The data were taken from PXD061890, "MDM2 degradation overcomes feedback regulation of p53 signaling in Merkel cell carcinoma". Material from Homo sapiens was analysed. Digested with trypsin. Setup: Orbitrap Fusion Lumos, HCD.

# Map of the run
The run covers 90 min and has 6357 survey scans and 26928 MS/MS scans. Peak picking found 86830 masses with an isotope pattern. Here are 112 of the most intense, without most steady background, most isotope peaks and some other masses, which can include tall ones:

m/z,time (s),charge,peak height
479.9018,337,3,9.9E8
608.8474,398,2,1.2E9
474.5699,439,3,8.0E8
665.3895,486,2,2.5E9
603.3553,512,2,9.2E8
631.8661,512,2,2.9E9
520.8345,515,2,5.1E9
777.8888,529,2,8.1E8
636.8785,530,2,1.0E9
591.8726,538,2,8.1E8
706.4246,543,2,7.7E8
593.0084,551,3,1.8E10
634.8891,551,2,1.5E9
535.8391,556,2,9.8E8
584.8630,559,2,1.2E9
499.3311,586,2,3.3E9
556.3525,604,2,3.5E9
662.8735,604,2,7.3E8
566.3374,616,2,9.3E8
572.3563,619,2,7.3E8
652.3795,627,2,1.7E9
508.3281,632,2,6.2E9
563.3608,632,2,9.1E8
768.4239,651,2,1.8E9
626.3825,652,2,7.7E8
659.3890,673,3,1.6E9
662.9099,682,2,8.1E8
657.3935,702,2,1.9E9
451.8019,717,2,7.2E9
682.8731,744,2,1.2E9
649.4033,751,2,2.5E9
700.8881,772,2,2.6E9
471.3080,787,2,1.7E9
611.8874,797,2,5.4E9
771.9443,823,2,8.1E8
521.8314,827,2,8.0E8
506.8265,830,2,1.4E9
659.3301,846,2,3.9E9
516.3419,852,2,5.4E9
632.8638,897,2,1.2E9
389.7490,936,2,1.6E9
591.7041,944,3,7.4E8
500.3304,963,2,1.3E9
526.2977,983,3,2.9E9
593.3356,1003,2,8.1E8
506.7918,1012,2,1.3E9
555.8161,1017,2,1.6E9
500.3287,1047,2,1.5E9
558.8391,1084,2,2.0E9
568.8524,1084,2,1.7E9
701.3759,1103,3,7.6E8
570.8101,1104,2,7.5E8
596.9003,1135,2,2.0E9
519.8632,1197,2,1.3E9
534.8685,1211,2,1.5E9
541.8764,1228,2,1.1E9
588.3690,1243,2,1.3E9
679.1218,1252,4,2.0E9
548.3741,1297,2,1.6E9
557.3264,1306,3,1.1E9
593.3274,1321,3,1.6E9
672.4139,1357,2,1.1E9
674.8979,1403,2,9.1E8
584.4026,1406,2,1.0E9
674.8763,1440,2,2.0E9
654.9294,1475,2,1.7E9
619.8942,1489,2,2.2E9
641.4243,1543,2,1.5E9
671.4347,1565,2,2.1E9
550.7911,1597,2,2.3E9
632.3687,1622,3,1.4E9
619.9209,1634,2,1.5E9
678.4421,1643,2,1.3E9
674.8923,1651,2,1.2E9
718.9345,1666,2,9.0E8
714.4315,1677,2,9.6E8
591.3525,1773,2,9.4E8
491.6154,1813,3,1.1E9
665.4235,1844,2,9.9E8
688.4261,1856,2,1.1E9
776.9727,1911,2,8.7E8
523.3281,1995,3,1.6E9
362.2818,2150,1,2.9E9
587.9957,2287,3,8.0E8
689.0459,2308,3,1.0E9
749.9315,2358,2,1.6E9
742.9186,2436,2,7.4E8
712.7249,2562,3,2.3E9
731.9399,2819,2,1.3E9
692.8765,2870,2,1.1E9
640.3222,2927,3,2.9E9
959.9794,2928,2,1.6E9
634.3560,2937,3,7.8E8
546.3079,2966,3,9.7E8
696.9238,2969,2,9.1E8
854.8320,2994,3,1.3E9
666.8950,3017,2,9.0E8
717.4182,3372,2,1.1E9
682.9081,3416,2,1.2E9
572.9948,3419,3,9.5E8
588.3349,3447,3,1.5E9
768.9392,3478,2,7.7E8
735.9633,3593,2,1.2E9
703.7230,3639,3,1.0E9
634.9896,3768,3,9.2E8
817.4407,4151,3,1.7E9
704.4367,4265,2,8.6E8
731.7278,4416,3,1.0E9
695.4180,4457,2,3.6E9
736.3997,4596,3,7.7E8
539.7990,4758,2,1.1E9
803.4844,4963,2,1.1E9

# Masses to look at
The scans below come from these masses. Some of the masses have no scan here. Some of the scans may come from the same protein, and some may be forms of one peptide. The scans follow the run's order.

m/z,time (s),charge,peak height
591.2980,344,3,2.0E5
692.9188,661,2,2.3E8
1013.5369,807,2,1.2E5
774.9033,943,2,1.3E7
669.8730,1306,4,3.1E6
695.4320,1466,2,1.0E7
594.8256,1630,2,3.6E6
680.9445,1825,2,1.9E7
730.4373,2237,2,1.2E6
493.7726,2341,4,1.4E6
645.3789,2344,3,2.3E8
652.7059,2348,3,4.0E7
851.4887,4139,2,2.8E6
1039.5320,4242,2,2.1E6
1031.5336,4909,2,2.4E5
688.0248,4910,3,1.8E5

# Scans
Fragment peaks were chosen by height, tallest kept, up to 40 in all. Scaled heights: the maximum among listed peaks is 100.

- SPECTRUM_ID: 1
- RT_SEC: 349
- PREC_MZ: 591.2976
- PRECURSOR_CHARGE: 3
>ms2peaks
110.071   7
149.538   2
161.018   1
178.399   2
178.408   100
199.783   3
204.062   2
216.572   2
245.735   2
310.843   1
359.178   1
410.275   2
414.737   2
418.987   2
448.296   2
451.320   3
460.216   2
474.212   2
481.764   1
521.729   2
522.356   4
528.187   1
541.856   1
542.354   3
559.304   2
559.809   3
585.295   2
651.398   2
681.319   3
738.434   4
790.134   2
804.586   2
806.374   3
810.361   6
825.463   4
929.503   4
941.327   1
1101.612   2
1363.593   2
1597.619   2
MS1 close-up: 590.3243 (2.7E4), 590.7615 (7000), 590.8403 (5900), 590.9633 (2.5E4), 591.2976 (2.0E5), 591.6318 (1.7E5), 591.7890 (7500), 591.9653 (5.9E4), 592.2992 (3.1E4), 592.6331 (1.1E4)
Best candidate: (tmtpro)-DTC(cam)EHSSEAK(tmtpro)
Match confidence: 99%
Not ruled out: none
Source protein: Single-stranded DNA-binding protein 3 (SSBP3, Q9BWW4)
Peak annotations: 110.071 -> imm. H | 451.320 -> y1 | 474.212 -> b5^2 | 481.764 -> y6^2 | 522.356 -> y2 | 528.187 -> internal TC(cam)EH | 585.295 -> precursor-H2O^3 | 651.398 -> y3 | 681.319 -> b3 | 738.434 -> y4 | 810.361 -> b4 | 825.463 -> y5

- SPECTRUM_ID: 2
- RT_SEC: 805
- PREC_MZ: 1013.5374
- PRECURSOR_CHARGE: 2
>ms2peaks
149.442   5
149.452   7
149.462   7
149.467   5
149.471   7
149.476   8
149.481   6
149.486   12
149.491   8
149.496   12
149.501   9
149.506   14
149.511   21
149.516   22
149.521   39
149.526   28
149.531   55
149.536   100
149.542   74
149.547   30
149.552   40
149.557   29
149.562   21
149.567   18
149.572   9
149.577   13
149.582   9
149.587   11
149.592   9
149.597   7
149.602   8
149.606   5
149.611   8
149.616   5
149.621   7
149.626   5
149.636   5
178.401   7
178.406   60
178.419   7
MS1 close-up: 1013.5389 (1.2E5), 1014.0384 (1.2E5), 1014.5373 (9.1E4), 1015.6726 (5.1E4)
Best candidate: (tmtpro)-NSPNNISGISNPPGTPR
Match confidence: 60%
Not ruled out: something unlisted [40%]
Source protein: Single-stranded DNA-binding protein 3 (SSBP3, Q9BWW4), if the peptide is right
Peak annotations: nothing assigned

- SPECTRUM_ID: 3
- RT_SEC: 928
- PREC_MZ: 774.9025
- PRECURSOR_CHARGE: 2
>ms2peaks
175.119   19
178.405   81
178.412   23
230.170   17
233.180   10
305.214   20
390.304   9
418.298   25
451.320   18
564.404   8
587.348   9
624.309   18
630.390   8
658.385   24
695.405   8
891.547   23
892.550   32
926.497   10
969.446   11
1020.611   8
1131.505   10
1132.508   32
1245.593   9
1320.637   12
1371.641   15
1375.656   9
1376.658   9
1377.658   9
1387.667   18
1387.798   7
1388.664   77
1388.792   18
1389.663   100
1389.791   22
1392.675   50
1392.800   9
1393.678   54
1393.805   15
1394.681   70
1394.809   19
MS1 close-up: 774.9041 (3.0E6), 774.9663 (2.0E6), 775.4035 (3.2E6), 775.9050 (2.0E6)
Best candidate: (tmtpro)-LYNTESQSFR
Match confidence: 90%
Not ruled out: none
Source protein: Denticleless protein homolog (DTL, Q9NZJ0)
Peak annotations: 175.119 -> y1 | 305.214 -> tag ion | 390.304 -> a1 | 418.298 -> b1 | 624.309 -> y5 | 695.405 -> b3 | 1131.505 -> y9

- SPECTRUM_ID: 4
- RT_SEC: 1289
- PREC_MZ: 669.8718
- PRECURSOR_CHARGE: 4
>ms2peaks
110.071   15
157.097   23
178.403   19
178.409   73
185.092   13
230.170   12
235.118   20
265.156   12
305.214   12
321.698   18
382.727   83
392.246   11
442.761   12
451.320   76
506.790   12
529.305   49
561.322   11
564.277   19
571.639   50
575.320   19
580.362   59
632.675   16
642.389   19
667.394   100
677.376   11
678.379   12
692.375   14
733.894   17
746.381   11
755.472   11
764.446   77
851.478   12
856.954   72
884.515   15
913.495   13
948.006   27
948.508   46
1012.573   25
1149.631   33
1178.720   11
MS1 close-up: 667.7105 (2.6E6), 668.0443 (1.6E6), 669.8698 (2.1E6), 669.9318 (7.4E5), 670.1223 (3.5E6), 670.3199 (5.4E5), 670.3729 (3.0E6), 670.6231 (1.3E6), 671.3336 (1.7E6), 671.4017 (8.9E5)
Best candidate: (tmtpro)-SHILEQHPHTLDLSPSEK(tmtpro)
Match confidence: 99%
Not ruled out: none
Source protein: Spindlin interactor and repressor of chromatin-binding protein (SPINDOC, Q9BUA3)
Peak annotations: 110.071 -> imm. H | 157.097 -> internal SP-CO | 185.092 -> internal SP | 235.118 -> internal HP | 265.156 -> b2^2 | 305.214 -> tag ion | 321.698 -> b3^2 | 382.727 -> y4^2 | 392.246 -> b1 | 442.761 -> b5^2 | 451.320 -> y1 | 506.790 -> b6^2 | 529.305 -> b2 | 564.277 -> internal PHTLD | 571.639 -> b12^3 | 575.320 -> b7^2 | 580.362 -> y2 | 642.389 -> b3 | 667.394 -> y3 | 692.375 -> b9^2 | 733.894 -> b10-H2O^2 | 755.472 -> b4 | 764.446 -> y4 | 851.478 -> y5 | 856.954 -> b12^2 | 884.515 -> b5 | 913.495 -> b13^2 | 948.006 -> b14-H2O^2 | 948.508 -> b14-NH3^2 | 1012.573 -> b6 | 1149.631 -> b7

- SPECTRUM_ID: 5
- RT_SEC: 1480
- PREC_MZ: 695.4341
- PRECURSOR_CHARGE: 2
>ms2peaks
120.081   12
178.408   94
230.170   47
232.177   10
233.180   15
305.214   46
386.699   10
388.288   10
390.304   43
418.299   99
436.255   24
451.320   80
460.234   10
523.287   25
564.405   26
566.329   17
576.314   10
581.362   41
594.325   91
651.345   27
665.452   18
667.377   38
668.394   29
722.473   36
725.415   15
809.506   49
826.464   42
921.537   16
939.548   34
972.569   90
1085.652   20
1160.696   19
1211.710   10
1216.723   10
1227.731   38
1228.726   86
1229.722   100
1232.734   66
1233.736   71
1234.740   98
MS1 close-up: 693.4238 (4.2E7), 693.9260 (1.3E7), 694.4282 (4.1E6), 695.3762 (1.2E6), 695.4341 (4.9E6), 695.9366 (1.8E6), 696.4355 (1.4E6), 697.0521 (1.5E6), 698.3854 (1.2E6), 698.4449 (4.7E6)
Best candidate: (tmtpro)-IYSGTIK(tmtpro)
Match confidence: 99%
Not ruled out: none
Source protein: Ribosome-releasing factor 2, mitochondrial (GFM2, Q969S9)
Peak annotations: 305.214 -> tag ion | 390.304 -> a1 | 418.299 -> b1 | 451.320 -> y1 | 564.405 -> y2 | 581.362 -> b2 | 665.452 -> y3 | 668.394 -> b3 | 722.473 -> y4 | 725.415 -> b4 | 809.506 -> y5 | 826.464 -> b5 | 921.537 -> b6-H2O | 939.548 -> b6 | 972.569 -> y6

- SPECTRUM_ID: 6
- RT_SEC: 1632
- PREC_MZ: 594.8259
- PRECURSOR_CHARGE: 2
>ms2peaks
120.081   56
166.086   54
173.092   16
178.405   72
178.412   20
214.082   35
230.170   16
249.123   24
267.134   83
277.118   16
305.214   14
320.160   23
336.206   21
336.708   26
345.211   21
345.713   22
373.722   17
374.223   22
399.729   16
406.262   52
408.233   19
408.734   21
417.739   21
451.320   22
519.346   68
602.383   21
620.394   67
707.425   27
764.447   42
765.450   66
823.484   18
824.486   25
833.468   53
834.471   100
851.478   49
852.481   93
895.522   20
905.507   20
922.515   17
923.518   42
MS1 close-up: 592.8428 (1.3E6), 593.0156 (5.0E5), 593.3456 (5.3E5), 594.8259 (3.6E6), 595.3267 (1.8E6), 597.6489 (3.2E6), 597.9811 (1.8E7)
Best candidate: (tmtpro)-TLTSGSATF
Match confidence: 99%
Not ruled out: none
Source protein: Ribosome-releasing factor 2, mitochondrial (GFM2, Q969S9)
Peak annotations: 120.081 -> imm. F | 166.086 -> y1 | 173.092 -> internal AT | 249.123 -> y2-H2O | 267.134 -> y2 | 305.214 -> tag ion | 320.160 -> y3-H2O | 406.262 -> b1 | 519.346 -> b2 | 602.383 -> b3-H2O | 620.394 -> b3 | 707.425 -> b4 | 764.447 -> b5 | 823.484 -> a6 | 833.468 -> b6-H2O | 851.478 -> b6 | 922.515 -> b7

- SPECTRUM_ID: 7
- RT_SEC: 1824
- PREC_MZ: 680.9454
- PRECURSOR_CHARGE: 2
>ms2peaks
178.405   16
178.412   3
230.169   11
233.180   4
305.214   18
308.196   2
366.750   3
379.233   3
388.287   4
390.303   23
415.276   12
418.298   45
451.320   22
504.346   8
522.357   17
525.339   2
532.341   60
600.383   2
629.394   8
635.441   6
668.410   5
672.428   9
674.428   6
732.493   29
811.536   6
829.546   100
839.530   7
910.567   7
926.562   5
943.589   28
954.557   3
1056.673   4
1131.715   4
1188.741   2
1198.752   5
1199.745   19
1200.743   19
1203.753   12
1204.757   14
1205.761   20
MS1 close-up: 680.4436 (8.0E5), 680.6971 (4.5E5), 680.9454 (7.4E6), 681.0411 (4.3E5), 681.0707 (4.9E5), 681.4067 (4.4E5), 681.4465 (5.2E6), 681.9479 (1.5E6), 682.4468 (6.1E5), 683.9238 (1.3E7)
Best candidate: (tmtpro)-INPPIAK(tmtpro)
Match confidence: 90%
Not ruled out: (tmtpro)-INPPLAK(tmtpro) [5%]
Source protein: Ribosome-releasing factor 2, mitochondrial (GFM2, Q969S9) (or a close relative)
Peak annotations (first sequence): 305.214 -> tag ion | 308.196 -> internal PPI | 366.750 -> y4^2 | 379.233 -> internal PPIA | 390.303 -> a1 | 415.276 -> y5^2 | 418.298 -> b1 | 451.320 -> y1 | 504.346 -> a2 | 522.357 -> y2 | 532.341 -> b2 | 629.394 -> b3 | 635.441 -> y3 | 672.428 -> precursor-NH3^2 | 732.493 -> y4 | 811.536 -> a5 | 829.546 -> y5 | 839.530 -> b5 | 910.567 -> b6 | 926.562 -> y6-NH3 | 943.589 -> y6

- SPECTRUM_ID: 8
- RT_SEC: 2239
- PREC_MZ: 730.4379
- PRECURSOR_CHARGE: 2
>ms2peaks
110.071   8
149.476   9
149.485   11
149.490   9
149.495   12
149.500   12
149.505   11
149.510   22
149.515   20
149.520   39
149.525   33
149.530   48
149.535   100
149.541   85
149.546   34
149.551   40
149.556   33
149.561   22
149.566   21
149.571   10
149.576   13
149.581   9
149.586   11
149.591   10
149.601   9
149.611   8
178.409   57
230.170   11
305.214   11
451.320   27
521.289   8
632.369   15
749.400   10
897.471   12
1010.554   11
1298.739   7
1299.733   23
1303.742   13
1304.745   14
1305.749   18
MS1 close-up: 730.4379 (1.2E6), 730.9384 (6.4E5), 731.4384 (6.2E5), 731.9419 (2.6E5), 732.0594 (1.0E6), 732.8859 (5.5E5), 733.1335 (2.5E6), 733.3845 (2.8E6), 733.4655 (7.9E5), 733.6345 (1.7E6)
Best candidate: (tmtpro)-SEVEFLK(tmtpro)
Match confidence: 85%
Not ruled out: something unlisted [15%]
Source protein: Transmembrane protein 39B (TMEM39B, Q9GZU3)
Peak annotations: 305.214 -> tag ion | 451.320 -> y1 | 521.289 -> b2 | 749.400 -> b4

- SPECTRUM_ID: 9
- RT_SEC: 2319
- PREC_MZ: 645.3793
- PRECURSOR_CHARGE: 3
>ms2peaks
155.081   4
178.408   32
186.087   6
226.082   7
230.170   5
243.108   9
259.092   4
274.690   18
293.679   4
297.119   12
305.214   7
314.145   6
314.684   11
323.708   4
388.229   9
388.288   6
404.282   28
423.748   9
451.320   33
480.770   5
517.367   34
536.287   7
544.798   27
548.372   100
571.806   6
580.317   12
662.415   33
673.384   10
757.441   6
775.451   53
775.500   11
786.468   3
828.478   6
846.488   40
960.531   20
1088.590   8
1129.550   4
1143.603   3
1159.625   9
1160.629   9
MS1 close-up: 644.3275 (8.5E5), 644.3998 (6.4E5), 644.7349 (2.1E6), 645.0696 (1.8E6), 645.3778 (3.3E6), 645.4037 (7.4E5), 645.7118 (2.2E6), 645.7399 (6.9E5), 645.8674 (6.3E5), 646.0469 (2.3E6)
Best candidate: (tmtpro)-VLEEANQAINPK(tmtpro)
Match confidence: 99%
Not ruled out: none
Source protein: Probable ATP-dependent RNA helicase DDX17 (DDX17, Q92841)
Peak annotations: 186.087 -> internal AN | 243.108 -> internal NQ | 259.092 -> internal EE | 274.690 -> y2^2 | 305.214 -> tag ion | 314.145 -> internal ANQ | 404.282 -> b1 | 451.320 -> y1 | 517.367 -> b2 | 548.372 -> y2 | 662.415 -> y3 | 757.441 -> b4-H2O | 775.451 -> b4 | 775.500 -> y4 | 828.478 -> b5-H2O | 846.488 -> b5 | 960.531 -> b6 | 1088.590 -> b7 | 1159.625 -> b8 | 1160.629 -> b8 M+1

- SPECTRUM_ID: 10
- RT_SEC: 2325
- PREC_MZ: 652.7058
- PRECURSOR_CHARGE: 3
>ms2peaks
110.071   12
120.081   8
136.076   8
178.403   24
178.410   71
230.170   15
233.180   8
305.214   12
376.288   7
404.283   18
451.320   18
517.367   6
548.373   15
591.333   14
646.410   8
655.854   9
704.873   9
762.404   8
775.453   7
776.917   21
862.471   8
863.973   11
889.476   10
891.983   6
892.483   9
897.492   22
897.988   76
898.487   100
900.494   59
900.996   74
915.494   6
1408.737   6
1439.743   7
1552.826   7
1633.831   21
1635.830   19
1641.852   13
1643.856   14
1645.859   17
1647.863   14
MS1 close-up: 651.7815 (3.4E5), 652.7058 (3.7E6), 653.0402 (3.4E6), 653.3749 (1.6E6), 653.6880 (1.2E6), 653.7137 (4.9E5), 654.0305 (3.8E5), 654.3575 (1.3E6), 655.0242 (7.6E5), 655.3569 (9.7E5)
Best candidate: no reliable match

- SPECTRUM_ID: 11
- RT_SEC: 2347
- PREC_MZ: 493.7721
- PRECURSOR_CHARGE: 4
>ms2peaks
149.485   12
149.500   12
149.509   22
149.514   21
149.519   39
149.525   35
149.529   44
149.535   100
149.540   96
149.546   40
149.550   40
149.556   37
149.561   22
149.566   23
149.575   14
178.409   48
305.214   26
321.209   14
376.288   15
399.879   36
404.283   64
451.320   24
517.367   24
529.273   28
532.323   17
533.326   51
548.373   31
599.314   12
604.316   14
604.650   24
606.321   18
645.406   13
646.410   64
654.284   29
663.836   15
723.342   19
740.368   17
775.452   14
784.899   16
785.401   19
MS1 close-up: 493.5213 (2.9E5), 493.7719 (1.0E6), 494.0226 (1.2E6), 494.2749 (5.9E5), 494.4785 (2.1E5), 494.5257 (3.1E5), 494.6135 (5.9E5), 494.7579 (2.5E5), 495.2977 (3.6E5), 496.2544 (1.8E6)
Best candidate: none found

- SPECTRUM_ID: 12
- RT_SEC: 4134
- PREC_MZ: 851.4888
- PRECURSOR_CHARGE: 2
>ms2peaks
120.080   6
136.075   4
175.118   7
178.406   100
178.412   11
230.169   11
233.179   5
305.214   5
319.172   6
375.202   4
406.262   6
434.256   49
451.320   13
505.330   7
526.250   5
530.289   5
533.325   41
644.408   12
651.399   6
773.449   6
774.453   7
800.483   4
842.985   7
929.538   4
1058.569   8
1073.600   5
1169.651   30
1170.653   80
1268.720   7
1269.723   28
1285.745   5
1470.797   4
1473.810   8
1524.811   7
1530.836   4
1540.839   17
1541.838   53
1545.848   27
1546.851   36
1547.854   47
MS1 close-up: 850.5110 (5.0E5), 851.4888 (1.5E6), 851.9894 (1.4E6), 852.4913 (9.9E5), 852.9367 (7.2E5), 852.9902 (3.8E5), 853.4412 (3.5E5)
Best candidate: (tmtpro)-EVPGIEELLVSGR
Match confidence: 99%
Not ruled out: none
Source protein: Nck-associated protein 5-like (NCKAP5L, Q9HCH0)
Peak annotations: 175.118 -> y1 | 305.214 -> tag ion | 319.172 -> y3 | 406.262 -> a1 | 434.256 -> b1 | 505.330 -> a2 | 526.250 -> internal PGIEE | 533.325 -> b2 | 644.408 -> y6 | 773.449 -> y7 | 800.483 -> b5 | 1058.569 -> b7 | 1169.651 -> y11 | 1268.720 -> y12

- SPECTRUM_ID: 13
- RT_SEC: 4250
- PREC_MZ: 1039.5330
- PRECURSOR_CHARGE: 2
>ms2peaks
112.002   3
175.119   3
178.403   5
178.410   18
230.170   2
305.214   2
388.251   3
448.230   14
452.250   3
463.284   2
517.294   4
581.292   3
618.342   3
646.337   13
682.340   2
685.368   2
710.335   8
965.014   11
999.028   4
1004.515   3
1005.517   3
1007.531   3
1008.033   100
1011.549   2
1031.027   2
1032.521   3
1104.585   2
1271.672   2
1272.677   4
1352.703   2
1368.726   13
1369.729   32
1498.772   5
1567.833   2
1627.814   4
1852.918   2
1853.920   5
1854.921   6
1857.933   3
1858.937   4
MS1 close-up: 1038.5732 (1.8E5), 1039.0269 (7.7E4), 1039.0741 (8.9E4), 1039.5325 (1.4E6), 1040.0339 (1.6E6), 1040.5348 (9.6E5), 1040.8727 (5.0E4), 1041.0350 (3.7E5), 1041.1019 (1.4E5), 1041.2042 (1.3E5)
Best candidate: (tmtpro)-M(ox)EEPPAVSLLQDWSR
Match confidence: 99%
Not ruled out: none
Source protein: Spindlin interactor and repressor of chromatin-binding protein (SPINDOC, Q9BUA3)
Peak annotations: 175.119 -> y1 | 305.214 -> tag ion | 448.230 -> y3 | 452.250 -> b1 | 517.294 -> b2-CH4SO | 581.292 -> b2 | 646.337 -> b3-CH4SO | 682.340 -> a3 | 710.335 -> b3 | 1004.515 -> y8 | 1005.517 -> y8 M+1 | 1007.531 -> precursor-CH4SO^2 | 1031.027 -> precursor-NH3^2 | 1271.672 -> y11 | 1368.726 -> y12 | 1369.729 -> b10-H2O | 1498.772 -> b11-NH3

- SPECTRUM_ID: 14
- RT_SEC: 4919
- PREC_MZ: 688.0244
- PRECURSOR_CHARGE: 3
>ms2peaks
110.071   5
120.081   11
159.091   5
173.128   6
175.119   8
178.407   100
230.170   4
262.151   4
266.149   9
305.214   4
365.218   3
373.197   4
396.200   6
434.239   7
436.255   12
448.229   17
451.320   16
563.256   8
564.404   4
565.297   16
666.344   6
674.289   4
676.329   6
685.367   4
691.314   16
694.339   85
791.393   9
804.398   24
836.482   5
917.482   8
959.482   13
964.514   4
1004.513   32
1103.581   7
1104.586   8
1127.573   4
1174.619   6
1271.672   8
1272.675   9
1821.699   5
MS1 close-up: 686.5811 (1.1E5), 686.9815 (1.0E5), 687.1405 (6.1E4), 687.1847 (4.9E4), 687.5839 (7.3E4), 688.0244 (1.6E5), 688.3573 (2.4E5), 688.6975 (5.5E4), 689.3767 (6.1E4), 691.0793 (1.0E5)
Compared with scan 13, the neutral mass is about 16.00 Da lighter. Recurring here: that scan's y1, y3, y8 and y11. Shifted by that mass: scan 13's b1 to 436.255, b2 to 565.297, b3 to 694.339.
Best candidate: (tmtpro)-MEEPPAVSLLQDWSR
Match confidence: 99%
Not ruled out: none
Source protein: Spindlin interactor and repressor of chromatin-binding protein (SPINDOC, Q9BUA3)
Peak annotations: 159.091 -> imm. W | 175.119 -> y1 | 262.151 -> y2 | 266.149 -> internal PPA | 305.214 -> tag ion | 365.218 -> internal PPAV | 436.255 -> b1 | 448.229 -> y3 | 563.256 -> y4 | 565.297 -> b2 | 666.344 -> a3 | 674.289 -> y5-NH3 | 676.329 -> b3-H2O | 691.314 -> y5 | 694.339 -> b3 | 791.393 -> b4 | 804.398 -> y6 | 917.482 -> y7 | 959.482 -> b6 | 1004.513 -> y8 | 1103.581 -> y9 | 1104.586 -> y9 M+1 | 1127.573 -> b8-H2O | 1174.619 -> y10 | 1271.672 -> y11 | 1272.675 -> y11 M+1

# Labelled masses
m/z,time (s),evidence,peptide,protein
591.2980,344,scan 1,(tmtpro)-DTC(cam)EHSSEAK(tmtpro),SSBP3
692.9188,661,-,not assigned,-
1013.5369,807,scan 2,(tmtpro)-NSPNNISGISNPPGTPR (uncertain),"SSBP3, if the peptide is right"
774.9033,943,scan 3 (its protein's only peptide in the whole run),(tmtpro)-LYNTESQSFR,DTL (rests on one peptide)
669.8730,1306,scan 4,(tmtpro)-SHILEQHPHTLDLSPSEK(tmtpro),SPINDOC
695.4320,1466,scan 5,(tmtpro)-IYSGTIK(tmtpro),GFM2
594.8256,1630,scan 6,(tmtpro)-TLTSGSATF,GFM2
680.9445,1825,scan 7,(tmtpro)-INPPIAK(tmtpro),GFM2 (or a close relative)
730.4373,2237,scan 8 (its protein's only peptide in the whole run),(tmtpro)-SEVEFLK(tmtpro),TMEM39B (rests on one peptide)
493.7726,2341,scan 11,not assigned,-
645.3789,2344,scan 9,(tmtpro)-VLEEANQAINPK(tmtpro),DDX17
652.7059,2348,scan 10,not assigned,-
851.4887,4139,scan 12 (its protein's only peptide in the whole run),(tmtpro)-EVPGIEELLVSGR,NCKAP5L (rests on one peptide)
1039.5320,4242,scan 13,(tmtpro)-M(ox)EEPPAVSLLQDWSR,SPINDOC
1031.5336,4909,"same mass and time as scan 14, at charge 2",(tmtpro)-MEEPPAVSLLQDWSR,SPINDOC
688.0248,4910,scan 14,(tmtpro)-MEEPPAVSLLQDWSR,SPINDOC

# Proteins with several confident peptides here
- Scans 4, 13 and 14: 2 peptides of Spindlin interactor and repressor of chromatin-binding protein (SPINDOC, Q9BUA3). These scans cover residues 108-125 and 330-344 of its 381 residues.
- Scans 5, 6 and 7: 3 peptides of Ribosome-releasing factor 2, mitochondrial (GFM2, Q969S9). These scans cover residues 63-69, 388-394 and 745-753 of its 779 residues. 1 of the peptides could also come from a close relative.